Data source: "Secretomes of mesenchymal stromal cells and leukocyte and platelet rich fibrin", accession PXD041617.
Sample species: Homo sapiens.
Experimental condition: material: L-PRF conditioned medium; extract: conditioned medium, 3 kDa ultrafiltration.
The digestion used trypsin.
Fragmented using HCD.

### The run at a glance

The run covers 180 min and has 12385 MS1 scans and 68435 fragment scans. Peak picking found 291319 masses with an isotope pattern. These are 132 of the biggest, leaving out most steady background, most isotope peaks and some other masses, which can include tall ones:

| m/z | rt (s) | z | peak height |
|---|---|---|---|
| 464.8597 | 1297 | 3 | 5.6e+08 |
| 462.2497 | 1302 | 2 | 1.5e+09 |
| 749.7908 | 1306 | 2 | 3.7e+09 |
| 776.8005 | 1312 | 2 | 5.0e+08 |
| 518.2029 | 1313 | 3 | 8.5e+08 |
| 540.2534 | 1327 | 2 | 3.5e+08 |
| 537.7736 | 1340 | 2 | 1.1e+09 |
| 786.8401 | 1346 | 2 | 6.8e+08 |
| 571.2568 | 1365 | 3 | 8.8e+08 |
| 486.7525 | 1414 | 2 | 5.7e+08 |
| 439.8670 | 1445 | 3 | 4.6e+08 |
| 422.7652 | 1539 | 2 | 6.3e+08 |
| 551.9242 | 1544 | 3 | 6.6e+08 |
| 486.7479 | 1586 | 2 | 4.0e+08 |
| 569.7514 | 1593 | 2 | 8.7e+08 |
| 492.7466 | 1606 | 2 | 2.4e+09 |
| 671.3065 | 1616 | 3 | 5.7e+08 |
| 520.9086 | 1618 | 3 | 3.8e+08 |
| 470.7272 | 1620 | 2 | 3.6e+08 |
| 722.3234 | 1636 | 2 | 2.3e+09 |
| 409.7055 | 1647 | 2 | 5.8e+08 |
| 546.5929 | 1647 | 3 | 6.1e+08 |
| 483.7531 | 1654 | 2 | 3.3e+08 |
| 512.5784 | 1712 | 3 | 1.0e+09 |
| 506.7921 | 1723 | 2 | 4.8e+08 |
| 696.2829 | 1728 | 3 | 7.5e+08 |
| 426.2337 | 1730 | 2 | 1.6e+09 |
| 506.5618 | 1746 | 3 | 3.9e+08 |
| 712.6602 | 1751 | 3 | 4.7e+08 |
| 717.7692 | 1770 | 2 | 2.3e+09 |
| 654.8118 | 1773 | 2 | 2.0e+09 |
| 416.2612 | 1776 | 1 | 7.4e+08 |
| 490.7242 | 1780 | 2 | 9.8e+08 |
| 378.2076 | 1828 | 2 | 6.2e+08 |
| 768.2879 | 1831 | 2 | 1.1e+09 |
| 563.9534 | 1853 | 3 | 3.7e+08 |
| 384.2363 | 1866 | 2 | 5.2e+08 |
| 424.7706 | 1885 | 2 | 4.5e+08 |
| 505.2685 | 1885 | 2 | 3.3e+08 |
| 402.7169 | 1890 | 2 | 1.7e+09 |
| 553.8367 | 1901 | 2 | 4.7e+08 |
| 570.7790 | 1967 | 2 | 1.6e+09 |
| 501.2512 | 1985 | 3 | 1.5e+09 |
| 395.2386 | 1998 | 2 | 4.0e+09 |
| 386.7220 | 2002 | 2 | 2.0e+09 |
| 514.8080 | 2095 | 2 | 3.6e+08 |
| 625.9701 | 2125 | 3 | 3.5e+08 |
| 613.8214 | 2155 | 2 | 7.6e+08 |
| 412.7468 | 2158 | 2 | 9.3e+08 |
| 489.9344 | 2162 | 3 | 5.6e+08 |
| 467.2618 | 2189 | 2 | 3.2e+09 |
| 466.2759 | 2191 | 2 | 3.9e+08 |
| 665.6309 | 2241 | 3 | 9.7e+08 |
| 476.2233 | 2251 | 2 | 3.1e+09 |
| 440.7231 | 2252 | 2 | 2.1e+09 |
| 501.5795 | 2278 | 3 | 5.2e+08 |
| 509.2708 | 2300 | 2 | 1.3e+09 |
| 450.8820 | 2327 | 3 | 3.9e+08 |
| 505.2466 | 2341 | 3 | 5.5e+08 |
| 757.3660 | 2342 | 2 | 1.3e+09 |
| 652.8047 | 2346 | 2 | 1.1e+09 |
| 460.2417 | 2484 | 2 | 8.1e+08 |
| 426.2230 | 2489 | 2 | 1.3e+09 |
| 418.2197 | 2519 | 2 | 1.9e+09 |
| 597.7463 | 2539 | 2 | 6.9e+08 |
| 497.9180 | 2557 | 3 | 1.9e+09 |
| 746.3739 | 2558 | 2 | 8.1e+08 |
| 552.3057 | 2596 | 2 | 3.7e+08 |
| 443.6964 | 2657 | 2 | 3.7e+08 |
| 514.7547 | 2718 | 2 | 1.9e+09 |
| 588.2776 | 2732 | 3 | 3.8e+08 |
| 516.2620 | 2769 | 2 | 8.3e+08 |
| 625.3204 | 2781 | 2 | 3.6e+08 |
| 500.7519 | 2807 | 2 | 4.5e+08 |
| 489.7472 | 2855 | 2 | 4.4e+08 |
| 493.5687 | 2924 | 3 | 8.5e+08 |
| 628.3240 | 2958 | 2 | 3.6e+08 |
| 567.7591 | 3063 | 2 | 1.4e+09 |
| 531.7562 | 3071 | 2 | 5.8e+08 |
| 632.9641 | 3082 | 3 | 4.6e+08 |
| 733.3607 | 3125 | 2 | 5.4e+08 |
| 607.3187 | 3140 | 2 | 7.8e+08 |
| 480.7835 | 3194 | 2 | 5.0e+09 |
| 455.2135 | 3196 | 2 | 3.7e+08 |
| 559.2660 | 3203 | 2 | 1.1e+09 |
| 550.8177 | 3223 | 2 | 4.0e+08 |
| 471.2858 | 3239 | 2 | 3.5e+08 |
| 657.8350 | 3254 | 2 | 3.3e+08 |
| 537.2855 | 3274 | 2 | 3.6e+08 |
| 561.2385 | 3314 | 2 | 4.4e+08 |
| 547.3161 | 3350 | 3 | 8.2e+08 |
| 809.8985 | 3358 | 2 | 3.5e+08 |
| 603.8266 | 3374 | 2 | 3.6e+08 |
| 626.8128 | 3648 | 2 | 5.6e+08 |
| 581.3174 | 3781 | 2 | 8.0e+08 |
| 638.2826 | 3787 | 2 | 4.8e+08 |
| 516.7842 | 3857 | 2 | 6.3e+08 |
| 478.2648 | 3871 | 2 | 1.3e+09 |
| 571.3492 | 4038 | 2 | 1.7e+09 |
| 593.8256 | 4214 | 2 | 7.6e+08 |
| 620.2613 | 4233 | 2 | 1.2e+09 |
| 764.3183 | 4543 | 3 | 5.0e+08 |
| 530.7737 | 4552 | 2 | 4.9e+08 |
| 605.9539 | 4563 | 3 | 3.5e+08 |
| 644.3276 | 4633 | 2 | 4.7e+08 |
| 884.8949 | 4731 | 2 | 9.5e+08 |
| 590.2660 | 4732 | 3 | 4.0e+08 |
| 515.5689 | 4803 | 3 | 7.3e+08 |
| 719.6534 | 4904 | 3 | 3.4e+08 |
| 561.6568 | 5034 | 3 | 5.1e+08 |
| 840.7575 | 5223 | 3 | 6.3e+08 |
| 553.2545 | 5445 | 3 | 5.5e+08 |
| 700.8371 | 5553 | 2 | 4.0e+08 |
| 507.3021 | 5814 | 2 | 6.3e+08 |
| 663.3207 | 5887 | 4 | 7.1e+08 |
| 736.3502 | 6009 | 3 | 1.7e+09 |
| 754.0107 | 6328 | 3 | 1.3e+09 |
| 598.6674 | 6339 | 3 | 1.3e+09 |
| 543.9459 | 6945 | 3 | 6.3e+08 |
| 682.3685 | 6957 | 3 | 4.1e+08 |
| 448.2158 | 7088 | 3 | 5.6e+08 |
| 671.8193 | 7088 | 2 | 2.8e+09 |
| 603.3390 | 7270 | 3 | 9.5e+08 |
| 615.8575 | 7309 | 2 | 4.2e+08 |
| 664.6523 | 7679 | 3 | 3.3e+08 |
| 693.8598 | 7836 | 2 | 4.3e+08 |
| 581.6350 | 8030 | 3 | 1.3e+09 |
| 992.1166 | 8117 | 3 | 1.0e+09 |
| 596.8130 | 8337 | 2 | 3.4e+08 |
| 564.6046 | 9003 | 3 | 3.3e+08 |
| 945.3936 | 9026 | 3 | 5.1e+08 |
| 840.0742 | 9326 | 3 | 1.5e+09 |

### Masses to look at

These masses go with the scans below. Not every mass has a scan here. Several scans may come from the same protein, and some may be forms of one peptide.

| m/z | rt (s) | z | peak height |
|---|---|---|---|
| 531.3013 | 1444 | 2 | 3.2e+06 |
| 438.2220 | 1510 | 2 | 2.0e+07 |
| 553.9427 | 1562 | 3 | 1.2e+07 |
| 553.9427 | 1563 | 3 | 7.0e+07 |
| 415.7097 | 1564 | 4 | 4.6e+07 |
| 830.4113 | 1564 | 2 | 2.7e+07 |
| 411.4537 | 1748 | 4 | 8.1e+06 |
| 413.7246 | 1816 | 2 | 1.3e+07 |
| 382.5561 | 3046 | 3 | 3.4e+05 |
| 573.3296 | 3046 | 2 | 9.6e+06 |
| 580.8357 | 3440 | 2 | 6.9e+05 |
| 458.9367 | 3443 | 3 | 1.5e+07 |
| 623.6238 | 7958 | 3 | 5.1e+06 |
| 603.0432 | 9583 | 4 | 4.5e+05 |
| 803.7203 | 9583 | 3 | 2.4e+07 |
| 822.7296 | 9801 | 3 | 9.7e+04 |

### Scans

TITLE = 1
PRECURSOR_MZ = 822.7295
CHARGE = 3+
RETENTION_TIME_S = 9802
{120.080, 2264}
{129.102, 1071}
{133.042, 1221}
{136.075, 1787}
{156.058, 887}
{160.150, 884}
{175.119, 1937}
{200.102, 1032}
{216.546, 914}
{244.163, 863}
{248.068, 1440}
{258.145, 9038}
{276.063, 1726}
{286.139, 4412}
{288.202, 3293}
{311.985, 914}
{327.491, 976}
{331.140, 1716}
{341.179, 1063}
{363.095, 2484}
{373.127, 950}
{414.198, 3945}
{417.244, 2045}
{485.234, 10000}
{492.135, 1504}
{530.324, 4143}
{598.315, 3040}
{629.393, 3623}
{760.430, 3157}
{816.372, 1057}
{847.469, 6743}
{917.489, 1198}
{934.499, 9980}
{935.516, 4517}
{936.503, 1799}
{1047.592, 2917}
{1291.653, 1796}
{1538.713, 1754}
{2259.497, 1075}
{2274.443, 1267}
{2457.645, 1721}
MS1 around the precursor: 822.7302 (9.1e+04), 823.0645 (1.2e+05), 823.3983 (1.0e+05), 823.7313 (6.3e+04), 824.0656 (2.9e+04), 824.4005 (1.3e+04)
Assigned peaks: [(133.042, "Imm-C(cam)"), (175.119, "y1"), (200.102, "internal QA"), (248.068, "internal SC(+57.02)"), (258.145, "a2"), (276.063, "internal C(+57.02)D"), (286.139, "b2"), (288.202, "y2"), (331.140, "internal IC(+57.02)G"), (363.095, "internal SC(+57.02)D"), (414.198, "b3"), (417.244, "y3"), (485.234, "b4"), (492.135, "internal SC(+57.02)DE"), (530.324, "y4"), (598.315, "b5"), (629.393, "y5"), (760.430, "y6"), (847.469, "y7"), (934.499, "y8"), (1047.592, "y9"), (1291.653, "y11"), (1538.713, "y13")]
Peptide matches:
  (+57.02)-DLQAIC(+57.02)GISC(+57.02)DELSSMVLELR (70%)

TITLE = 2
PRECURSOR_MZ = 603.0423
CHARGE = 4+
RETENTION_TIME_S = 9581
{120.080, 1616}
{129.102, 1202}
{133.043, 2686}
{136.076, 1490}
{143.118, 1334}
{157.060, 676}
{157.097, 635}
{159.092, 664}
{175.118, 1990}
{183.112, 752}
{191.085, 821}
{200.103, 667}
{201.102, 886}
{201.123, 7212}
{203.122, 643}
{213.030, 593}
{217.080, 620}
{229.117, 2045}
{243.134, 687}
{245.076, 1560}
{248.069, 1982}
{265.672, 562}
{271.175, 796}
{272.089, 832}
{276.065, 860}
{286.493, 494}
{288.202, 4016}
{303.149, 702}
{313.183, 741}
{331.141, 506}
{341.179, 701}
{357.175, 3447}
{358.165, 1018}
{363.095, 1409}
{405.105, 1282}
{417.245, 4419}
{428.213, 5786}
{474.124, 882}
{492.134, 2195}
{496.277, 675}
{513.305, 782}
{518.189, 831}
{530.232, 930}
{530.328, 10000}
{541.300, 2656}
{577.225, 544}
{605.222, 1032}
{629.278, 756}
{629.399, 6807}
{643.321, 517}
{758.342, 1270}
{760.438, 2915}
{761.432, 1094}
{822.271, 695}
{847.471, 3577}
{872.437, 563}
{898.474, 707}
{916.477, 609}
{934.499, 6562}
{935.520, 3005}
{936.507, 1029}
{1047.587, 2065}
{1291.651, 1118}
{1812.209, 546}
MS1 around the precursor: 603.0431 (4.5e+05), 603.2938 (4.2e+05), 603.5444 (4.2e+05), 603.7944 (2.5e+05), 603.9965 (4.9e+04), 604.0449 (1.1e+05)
Assigned peaks: [(133.043, "Imm-C(cam)"), (175.118, "y1"), (200.103, "internal QA"), (201.123, "a2"), (217.080, "internal DE-CO"), (229.117, "b2"), (243.134, "internal EL"), (245.076, "internal DE"), (248.069, "internal SC(+57.02)"), (265.672, "y4(2+)"), (271.175, "y2-NH3"), (276.065, "internal C(+57.02)D"), (288.202, "y2"), (331.141, "internal IC(+57.02)G"), (357.175, "b3"), (363.095, "internal SC(+57.02)D"), (405.105, "internal C(+57.02)DE"), (417.245, "y3"), (428.213, "b4"), (513.305, "y4-NH3"), (518.189, "internal C(+57.02)DEL"), (530.328, "y4"), (541.300, "b5"), (629.399, "y5"), (758.342, "b7"), (760.438, "y6"), (847.471, "y7"), (934.499, "y8"), (1047.587, "y9"), (1291.651, "y11")]
Peptide matches:
  DLQAIC(+57.02)GISC(+57.02)DELSSMVLELR (99%)

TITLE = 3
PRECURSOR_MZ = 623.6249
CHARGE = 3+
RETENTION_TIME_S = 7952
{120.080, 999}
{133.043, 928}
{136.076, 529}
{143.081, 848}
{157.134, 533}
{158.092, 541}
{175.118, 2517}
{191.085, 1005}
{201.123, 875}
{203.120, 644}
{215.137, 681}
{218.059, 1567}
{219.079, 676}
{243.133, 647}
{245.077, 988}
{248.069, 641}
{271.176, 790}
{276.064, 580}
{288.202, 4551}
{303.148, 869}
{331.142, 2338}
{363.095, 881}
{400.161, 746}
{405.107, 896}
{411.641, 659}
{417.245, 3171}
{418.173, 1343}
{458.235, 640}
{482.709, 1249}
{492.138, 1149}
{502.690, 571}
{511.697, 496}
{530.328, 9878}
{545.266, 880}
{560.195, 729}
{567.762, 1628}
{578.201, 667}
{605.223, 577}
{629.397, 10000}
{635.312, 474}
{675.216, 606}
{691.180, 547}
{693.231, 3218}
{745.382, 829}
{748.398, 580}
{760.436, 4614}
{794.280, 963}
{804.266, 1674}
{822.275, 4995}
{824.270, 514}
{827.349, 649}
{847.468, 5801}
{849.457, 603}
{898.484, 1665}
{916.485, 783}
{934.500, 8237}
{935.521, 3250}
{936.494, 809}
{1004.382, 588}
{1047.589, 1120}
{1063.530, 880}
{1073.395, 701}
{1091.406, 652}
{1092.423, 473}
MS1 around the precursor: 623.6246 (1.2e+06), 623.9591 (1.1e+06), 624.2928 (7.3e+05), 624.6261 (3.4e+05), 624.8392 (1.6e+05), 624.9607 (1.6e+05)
Against scan 2, this peptide measures about 540.29 Da lighter. Recurring here: that scan's y2, y3, y4, y5, y6, y7, y8 and y9. Moved by the same mass: scan 2's b7 to 218.059 (b2 here).
Assigned peaks: [(133.043, "a1"), (158.092, "y1-NH3"), (175.118, "y1"), (191.085, "internal SM-CO"), (201.123, "internal IS"), (215.137, "internal EL-CO"), (218.059, "b2"), (219.079, "internal SM"), (243.133, "internal EL"), (245.077, "internal DE"), (248.069, "internal SC(+57.02)"), (271.176, "y2-NH3"), (276.064, "internal C(+57.02)D"), (288.202, "y2"), (303.148, "a3"), (331.142, "b3"), (363.095, "internal SC(+57.02)D"), (400.161, "b4-H2O"), (405.107, "internal C(+57.02)DE"), (417.245, "y3"), (418.173, "b4"), (492.138, "internal SC(+57.02)DE"), (530.328, "y4"), (560.195, "b5-H2O"), (578.201, "b5"), (629.397, "y5"), (675.216, "b6-H2O"), (693.231, "b6"), (760.436, "y6"), (794.280, "a7"), (804.266, "b7-H2O"), (822.275, "b7"), (847.468, "y7"), (916.485, "y8-H2O"), (934.500, "y8"), (1004.382, "b9-H2O"), (1047.589, "y9"), (1091.406, "b10-H2O")]
Peptide matches:
  C(+57.02)GISC(+57.02)DELSSMVLELR (99%)

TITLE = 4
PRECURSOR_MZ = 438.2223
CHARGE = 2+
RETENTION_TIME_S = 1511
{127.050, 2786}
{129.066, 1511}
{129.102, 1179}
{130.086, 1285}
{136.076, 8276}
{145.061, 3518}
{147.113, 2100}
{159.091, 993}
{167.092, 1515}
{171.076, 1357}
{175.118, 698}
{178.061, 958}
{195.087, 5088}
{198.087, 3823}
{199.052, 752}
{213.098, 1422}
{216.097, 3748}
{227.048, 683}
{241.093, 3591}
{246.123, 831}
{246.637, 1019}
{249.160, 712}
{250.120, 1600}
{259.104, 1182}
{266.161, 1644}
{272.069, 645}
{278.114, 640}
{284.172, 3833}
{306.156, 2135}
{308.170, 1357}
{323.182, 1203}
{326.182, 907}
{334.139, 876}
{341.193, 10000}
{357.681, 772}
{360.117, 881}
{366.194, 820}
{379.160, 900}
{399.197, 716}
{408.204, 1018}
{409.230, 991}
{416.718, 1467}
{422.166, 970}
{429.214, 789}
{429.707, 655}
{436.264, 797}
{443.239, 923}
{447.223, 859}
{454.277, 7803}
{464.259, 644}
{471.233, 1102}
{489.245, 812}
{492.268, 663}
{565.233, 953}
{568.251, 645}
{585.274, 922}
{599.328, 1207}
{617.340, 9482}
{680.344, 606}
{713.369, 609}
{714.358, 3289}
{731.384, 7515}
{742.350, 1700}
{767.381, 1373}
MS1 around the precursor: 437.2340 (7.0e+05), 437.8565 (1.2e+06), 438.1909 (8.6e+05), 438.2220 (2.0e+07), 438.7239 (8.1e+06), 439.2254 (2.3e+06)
Assigned peaks: [(129.102, "y1-H2O"), (130.086, "y1-NH3"), (136.076, "Imm-Y"), (145.061, "b1"), (147.113, "y1"), (167.092, "internal GH-CO"), (195.087, "internal GH"), (241.093, "b2-H2O"), (250.120, "internal NY-CO"), (259.104, "b2"), (266.161, "y2-H2O"), (278.114, "internal NY"), (284.172, "y2"), (308.170, "internal IGH"), (323.182, "y3-H2O"), (341.193, "y3"), (357.681, "y6-NH3(2+)"), (366.194, "y6(2+)"), (422.166, "b3"), (429.214, "p-H2O(2+)"), (429.707, "p-NH3(2+)"), (436.264, "y4-H2O"), (454.277, "y4"), (471.233, "internal YIGH"), (617.340, "y5"), (714.358, "y6-NH3"), (731.384, "y6")]
Peptide matches:
  (+43.01)-TNYIGHK (90%)

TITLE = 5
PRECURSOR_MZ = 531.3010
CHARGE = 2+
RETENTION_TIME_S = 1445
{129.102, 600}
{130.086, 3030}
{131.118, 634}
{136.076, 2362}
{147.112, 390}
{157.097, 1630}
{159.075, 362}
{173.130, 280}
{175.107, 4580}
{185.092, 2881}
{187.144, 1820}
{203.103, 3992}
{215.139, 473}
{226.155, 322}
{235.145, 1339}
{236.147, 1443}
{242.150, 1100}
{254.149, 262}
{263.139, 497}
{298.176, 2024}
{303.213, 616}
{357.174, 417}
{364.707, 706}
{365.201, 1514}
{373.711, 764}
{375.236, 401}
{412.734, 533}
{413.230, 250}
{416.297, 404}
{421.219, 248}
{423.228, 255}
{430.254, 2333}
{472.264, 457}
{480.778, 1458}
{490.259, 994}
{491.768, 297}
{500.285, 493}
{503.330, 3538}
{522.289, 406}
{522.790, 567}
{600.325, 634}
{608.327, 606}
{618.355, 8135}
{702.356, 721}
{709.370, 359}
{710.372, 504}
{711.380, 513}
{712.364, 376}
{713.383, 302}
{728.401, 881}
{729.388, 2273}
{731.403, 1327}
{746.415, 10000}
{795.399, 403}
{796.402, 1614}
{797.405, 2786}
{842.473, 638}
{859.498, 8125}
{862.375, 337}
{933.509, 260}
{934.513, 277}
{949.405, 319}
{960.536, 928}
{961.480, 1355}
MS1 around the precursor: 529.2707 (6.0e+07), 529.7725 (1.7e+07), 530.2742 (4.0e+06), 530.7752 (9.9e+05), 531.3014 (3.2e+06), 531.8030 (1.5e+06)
Assigned peaks: [(129.102, "y1-H2O"), (130.086, "y1-NH3"), (147.112, "y1"), (175.107, "a2"), (185.092, "b2-H2O"), (187.144, "internal TL-CO"), (203.103, "b2"), (215.139, "internal TL"), (242.150, "internal LQ"), (298.176, "b3-H2O"), (303.213, "y2"), (357.174, "internal LQD"), (364.707, "y6-H2O(2+)"), (365.201, "y6-NH3(2+)"), (373.711, "y6(2+)"), (416.297, "y3"), (430.254, "y7(2+)"), (472.264, "y8-NH3(2+)"), (480.778, "y8(2+)"), (503.330, "y4"), (522.790, "p-NH3(2+)"), (618.355, "y5"), (728.401, "y6-H2O"), (729.388, "y6-NH3"), (746.415, "y6"), (842.473, "y7-NH3"), (859.498, "y7")]
Peptide matches:
  TTLQDSIRK (99%)

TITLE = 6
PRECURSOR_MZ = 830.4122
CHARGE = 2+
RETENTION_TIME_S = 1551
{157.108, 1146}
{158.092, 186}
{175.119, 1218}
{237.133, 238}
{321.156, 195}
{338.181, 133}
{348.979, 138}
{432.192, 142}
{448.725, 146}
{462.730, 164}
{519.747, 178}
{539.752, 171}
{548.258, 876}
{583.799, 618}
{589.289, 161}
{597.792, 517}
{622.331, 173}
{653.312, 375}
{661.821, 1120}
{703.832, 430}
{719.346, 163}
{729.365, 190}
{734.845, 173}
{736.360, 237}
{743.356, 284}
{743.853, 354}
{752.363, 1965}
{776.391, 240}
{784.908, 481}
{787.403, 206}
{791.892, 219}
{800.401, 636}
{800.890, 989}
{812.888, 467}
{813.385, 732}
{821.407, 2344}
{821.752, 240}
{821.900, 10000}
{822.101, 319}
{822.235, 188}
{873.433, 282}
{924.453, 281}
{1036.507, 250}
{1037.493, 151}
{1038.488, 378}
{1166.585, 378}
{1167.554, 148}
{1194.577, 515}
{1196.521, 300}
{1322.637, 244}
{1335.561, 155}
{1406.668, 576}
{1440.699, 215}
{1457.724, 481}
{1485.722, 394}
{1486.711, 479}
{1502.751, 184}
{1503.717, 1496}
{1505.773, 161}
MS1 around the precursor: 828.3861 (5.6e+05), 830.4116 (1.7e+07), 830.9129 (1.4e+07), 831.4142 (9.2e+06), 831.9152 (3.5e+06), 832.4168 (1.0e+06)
Assigned peaks: [(157.108, "y1-H2O"), (158.092, "y1-NH3"), (175.119, "y1"), (237.133, "b2-NH3"), (321.156, "y2-NH3"), (338.181, "y2"), (462.730, "b7(2+)"), (519.747, "b8(2+)"), (539.752, "b9-NH3(2+)"), (548.258, "b9(2+)"), (589.289, "b10-NH3(2+)"), (597.792, "b10(2+)"), (622.331, "y5"), (653.312, "b11-NH3(2+)"), (661.821, "b11(2+)"), (703.832, "y11(2+)"), (719.346, "y6-NH3"), (734.845, "b12-NH3(2+)"), (736.360, "y6"), (743.356, "b12(2+)"), (743.853, "y12-NH3(2+)"), (752.363, "y12(2+)"), (787.403, "b6"), (821.407, "p-H2O(2+)"), (821.900, "p-NH3(2+)"), (873.433, "y7"), (924.453, "b7"), (1036.507, "y8"), (1038.488, "b8"), (1166.585, "a10"), (1194.577, "b10"), (1196.521, "y9"), (1322.637, "b11"), (1406.668, "y11"), (1485.722, "b12"), (1486.711, "y12-NH3"), (1503.717, "y12")]
Peptide matches:
  RPPLC(+57.02)YHNGVQYR (99%)

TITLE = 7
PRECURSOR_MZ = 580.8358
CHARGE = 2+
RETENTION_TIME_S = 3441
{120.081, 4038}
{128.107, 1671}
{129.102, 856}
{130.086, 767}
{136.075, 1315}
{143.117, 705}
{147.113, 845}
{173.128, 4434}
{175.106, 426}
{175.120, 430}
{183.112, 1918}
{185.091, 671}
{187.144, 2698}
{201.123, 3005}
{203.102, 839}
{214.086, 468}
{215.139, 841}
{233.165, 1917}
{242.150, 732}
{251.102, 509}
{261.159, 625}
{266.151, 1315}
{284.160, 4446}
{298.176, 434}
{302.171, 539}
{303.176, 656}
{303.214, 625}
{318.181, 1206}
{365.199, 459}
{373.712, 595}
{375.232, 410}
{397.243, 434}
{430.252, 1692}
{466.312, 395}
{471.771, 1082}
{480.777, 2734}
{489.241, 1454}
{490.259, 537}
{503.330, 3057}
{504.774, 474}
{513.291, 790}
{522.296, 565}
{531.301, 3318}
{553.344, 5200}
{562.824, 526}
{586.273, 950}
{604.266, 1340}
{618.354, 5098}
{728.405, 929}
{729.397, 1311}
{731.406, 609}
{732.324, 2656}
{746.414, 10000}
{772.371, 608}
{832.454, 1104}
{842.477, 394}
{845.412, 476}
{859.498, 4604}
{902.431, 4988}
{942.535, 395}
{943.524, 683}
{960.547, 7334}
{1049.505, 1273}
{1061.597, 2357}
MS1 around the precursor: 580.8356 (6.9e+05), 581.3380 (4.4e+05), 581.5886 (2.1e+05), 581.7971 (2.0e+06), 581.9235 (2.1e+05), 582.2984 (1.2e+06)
Compared with scan 5, this peptide measures about 99.07 Da heavier. Recurring here: that scan's y2, y4, y5, y6, y6(2+), y7, y7(2+) and y8(2+). Shifted by that mass: scan 5's b2 to 302.171 (b3 here).
Assigned peaks: [(129.102, "y1-H2O"), (130.086, "y1-NH3"), (147.113, "y1"), (173.128, "a2"), (175.106, "internal TT-CO"), (183.112, "b2-H2O"), (185.091, "internal TT-H2O"), (187.144, "internal TL-CO"), (201.123, "b2"), (203.102, "internal TT"), (215.139, "internal TL"), (242.150, "internal LQ"), (284.160, "b3-H2O"), (302.171, "b3"), (303.214, "y2"), (365.199, "y6-NH3(2+)"), (373.712, "y6(2+)"), (397.243, "b4-H2O"), (430.252, "y7(2+)"), (471.771, "y8-H2O(2+)"), (480.777, "y8(2+)"), (503.330, "y4"), (522.296, "y9-H2O(2+)"), (531.301, "y9(2+)"), (618.354, "y5"), (728.405, "y6-H2O"), (746.414, "y6"), (842.477, "y7-NH3"), (859.498, "y7"), (942.535, "y8-H2O"), (943.524, "y8-NH3"), (960.547, "y8"), (1061.597, "y9")]
Peptide matches:
  VTTLQDSIRK (99%)

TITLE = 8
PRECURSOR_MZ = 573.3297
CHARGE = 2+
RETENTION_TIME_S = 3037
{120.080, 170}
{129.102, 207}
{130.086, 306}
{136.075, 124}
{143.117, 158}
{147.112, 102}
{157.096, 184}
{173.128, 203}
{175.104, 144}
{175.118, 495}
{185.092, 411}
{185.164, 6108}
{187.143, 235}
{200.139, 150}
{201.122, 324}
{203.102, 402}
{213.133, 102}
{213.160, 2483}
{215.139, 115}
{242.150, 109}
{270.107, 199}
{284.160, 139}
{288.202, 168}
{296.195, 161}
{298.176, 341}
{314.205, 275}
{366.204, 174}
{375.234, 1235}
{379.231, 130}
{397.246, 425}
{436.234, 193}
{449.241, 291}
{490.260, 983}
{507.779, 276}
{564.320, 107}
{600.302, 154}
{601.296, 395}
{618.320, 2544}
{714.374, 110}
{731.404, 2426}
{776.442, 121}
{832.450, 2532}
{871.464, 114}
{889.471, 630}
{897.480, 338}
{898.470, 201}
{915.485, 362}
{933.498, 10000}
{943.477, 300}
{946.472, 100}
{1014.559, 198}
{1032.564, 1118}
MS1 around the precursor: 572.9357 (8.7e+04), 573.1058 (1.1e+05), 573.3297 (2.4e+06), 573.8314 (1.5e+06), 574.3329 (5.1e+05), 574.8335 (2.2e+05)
Assigned peaks: [(173.128, "internal VT-CO"), (175.118, "y1"), (185.092, "internal TT-H2O"), (185.164, "a2"), (187.143, "internal TL-CO"), (201.122, "internal VT"), (203.102, "internal TT"), (213.160, "b2"), (215.139, "internal TL"), (242.150, "internal LQ"), (288.202, "y2"), (296.195, "b3-H2O"), (314.205, "b3"), (366.204, "y6(2+)"), (375.234, "y3"), (397.246, "b4-H2O"), (490.260, "y4"), (507.779, "y9-H2O(2+)"), (564.320, "p-H2O(2+)"), (600.302, "y5-H2O"), (601.296, "y5-NH3"), (618.320, "y5"), (714.374, "y6-NH3"), (731.404, "y6"), (832.450, "y7"), (915.485, "y8-H2O"), (933.498, "y8"), (1014.559, "y9-H2O"), (1032.564, "y9")]
Peptide matches:
  IVTTLQDSIR (99%)

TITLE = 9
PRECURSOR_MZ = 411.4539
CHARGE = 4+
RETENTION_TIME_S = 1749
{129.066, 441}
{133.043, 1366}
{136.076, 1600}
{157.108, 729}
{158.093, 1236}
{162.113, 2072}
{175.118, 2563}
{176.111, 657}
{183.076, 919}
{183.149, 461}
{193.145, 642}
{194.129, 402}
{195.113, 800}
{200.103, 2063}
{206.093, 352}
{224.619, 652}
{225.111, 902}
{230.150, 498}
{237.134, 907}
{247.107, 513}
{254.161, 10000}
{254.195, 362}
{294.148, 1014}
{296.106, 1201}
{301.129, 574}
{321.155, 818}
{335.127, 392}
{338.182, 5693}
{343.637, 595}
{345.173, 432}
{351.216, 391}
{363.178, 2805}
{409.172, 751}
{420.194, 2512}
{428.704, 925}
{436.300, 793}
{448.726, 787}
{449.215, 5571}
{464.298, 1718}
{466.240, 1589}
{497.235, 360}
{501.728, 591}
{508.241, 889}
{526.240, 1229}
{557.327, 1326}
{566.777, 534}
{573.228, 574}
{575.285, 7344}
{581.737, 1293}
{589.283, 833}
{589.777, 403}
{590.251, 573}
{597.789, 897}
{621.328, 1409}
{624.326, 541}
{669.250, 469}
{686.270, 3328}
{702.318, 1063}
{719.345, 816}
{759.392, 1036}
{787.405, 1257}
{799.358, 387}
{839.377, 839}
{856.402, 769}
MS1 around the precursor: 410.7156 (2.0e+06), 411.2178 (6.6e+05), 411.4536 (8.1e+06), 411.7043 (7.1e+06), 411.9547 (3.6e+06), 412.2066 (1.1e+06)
Against scan 6, the neutral mass is about 17.02 Da lighter. The peaks in common include scan 6's y1 and y2. Shifted by that mass, divided by the ion's charge: scan 6's b10(2+) to 589.283, y6 to 719.345, y7 to 856.402.
Assigned peaks: [(133.043, "Imm-C(cam)"), (136.076, "Imm-Y"), (157.108, "y1-H2O"), (158.093, "y1-NH3"), (175.118, "y1"), (176.111, "b3(2+)"), (195.113, "internal PP"), (225.111, "y3-NH3(2+)"), (237.134, "b2-NH3"), (254.161, "b2"), (301.129, "internal YH"), (321.155, "y2-NH3"), (338.182, "y2"), (351.216, "b3"), (420.194, "y7-NH3(2+)"), (428.704, "y7(2+)"), (436.300, "a4"), (449.215, "y3-NH3"), (464.298, "b4"), (466.240, "y3"), (501.728, "y8-NH3(2+)"), (581.737, "y9-NH3(2+)"), (589.283, "b10(2+)"), (590.251, "y9(2+)"), (624.326, "b5"), (702.318, "y6-NH3"), (719.345, "y6"), (839.377, "y7-NH3"), (856.402, "y7")]
Peptide matches:
  RPPLC(+57.02)YHN(-17.03)GVQYR (70%)

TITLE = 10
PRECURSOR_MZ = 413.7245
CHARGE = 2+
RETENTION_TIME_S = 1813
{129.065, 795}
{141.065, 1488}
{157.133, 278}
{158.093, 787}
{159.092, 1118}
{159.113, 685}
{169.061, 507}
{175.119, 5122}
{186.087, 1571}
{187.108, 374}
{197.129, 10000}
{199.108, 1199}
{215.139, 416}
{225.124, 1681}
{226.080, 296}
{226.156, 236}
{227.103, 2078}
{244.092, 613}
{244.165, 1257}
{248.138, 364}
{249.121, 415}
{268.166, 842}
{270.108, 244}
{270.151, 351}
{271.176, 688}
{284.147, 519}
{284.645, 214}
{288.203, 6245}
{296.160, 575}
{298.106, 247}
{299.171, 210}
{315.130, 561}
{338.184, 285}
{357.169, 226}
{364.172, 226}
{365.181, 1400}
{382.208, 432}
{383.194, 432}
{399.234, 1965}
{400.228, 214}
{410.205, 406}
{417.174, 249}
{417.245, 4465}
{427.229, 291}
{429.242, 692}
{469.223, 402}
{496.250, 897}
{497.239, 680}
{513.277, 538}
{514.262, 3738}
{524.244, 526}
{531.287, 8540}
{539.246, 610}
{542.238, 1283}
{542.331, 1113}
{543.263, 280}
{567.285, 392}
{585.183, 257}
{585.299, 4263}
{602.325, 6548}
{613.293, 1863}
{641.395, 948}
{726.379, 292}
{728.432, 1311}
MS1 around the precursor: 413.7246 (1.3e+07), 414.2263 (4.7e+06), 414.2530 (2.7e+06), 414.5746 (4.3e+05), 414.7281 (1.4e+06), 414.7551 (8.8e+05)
Assigned peaks: [(158.093, "y1-NH3"), (175.119, "y1"), (186.087, "internal AN"), (197.129, "a2"), (225.124, "b2"), (226.080, "internal NE-H2O"), (244.092, "internal NE"), (268.166, "a3"), (271.176, "y2-NH3"), (288.203, "y2"), (296.160, "b3"), (299.171, "internal LAN"), (315.130, "internal ANE"), (382.208, "a4"), (399.234, "y3-H2O"), (410.205, "b4"), (417.245, "y3"), (513.277, "y4-H2O"), (514.262, "y4-NH3"), (531.287, "y4"), (539.246, "b5"), (585.299, "y5-NH3"), (602.325, "y5")]
Peptide matches:
  (-18.01)-ELANELR (75%)

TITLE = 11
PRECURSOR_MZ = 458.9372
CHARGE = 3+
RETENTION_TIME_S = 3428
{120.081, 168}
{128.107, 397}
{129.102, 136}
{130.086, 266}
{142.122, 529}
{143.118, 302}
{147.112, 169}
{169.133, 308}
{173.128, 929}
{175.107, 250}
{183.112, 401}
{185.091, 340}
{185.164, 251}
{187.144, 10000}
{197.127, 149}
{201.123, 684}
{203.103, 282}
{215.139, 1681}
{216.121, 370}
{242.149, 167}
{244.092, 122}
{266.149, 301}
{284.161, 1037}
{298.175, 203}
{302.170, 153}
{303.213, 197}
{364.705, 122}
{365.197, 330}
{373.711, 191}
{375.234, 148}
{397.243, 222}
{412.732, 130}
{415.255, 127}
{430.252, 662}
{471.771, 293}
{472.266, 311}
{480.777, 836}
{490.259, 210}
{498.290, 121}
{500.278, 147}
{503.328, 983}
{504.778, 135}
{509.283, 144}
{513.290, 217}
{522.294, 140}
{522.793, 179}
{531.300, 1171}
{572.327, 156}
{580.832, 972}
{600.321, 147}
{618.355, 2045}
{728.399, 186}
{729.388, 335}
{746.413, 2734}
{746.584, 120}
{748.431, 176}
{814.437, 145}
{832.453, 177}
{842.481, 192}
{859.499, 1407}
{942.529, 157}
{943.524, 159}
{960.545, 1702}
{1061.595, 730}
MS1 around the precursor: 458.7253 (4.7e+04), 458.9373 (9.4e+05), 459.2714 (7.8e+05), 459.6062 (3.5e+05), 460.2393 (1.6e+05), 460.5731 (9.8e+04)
Compared with scan 7, this peptide measures about 214.13 Da heavier. The peaks in common include that scan's y6, y6(2+), y7, y7(2+), y8, y8(2+), y9 and y9(2+). Shifted by that mass: that scan's b2 to 415.255 (b4 here).
Assigned peaks: [(129.102, "y1-H2O"), (130.086, "y1-NH3"), (147.112, "y1"), (173.128, "internal VT-CO"), (175.107, "internal TT-CO"), (183.112, "internal VT-H2O"), (185.091, "internal TT-H2O"), (187.144, "a2"), (197.127, "b2-H2O"), (201.123, "internal VT"), (203.103, "internal TT"), (215.139, "b2"), (242.149, "internal LQ"), (244.092, "internal QD"), (284.161, "internal VTT-H2O"), (302.170, "internal VTT"), (303.213, "y2"), (364.705, "y6-H2O(2+)"), (365.197, "y6-NH3(2+)"), (373.711, "y6(2+)"), (397.243, "b4-H2O"), (415.255, "b4"), (430.252, "y7(2+)"), (471.771, "y8-H2O(2+)"), (472.266, "y8-NH3(2+)"), (480.777, "y8(2+)"), (498.290, "b5-H2O"), (503.328, "y4"), (522.294, "y9-H2O(2+)"), (522.793, "y9-H2O(2+)+i"), (531.300, "y9(2+)"), (572.327, "y10-NH3(2+)"), (580.832, "y10(2+)"), (618.355, "y5"), (728.399, "y6-H2O"), (729.388, "y6-NH3"), (746.413, "y6"), (859.499, "y7"), (942.529, "y8-H2O"), (943.524, "y8-NH3"), (960.545, "y8"), (1061.595, "y9")]
Peptide matches:
  TIVTTLQDSIRK (99%)

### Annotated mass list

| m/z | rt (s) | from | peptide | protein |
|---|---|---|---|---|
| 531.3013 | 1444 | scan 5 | TTLQDSIRK | THBS1 |
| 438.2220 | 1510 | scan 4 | (+43.01)-TNYIGHK | THBS1 |
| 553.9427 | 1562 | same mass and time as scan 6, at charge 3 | RPPLC(+57.02)YHNGVQYR | THBS1 |
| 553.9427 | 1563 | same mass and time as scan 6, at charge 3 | RPPLC(+57.02)YHNGVQYR | THBS1 |
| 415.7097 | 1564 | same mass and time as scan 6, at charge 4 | RPPLC(+57.02)YHNGVQYR | THBS1 |
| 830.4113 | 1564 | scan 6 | RPPLC(+57.02)YHNGVQYR | THBS1 |
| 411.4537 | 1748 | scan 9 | RPPLC(+57.02)YHN(-17.03)GVQYR (uncertain) | THBS1, if the peptide is right |
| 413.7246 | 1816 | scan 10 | (-18.01)-ELANELR (uncertain) | THBS1 (or a close relative), if the peptide is right |
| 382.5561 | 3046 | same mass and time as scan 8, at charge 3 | IVTTLQDSIR | THBS1 |
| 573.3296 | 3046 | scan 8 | IVTTLQDSIR | THBS1 |
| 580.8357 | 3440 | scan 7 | VTTLQDSIRK | THBS1 |
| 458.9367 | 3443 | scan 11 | TIVTTLQDSIRK | THBS1 |
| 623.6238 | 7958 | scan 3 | C(+57.02)GISC(+57.02)DELSSMVLELR | THBS1 |
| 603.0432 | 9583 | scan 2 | DLQAIC(+57.02)GISC(+57.02)DELSSMVLELR | THBS1 |
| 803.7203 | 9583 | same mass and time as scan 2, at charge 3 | DLQAIC(+57.02)GISC(+57.02)DELSSMVLELR | THBS1 |
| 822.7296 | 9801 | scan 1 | (+57.02)-DLQAIC(+57.02)GISC(+57.02)DELSSMVLELR (uncertain) | THBS1, if the peptide is right |

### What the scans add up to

- Scans 2, 3, 4, 5, 6, 7, 8 and 11: 8 peptides of Thrombospondin-1 (THBS1, P07996). These scans cover residues 256-262, 265-285, 289-300 and 314-326 of its 1170 residues. Scans 1, 9 and 10 may belong here too.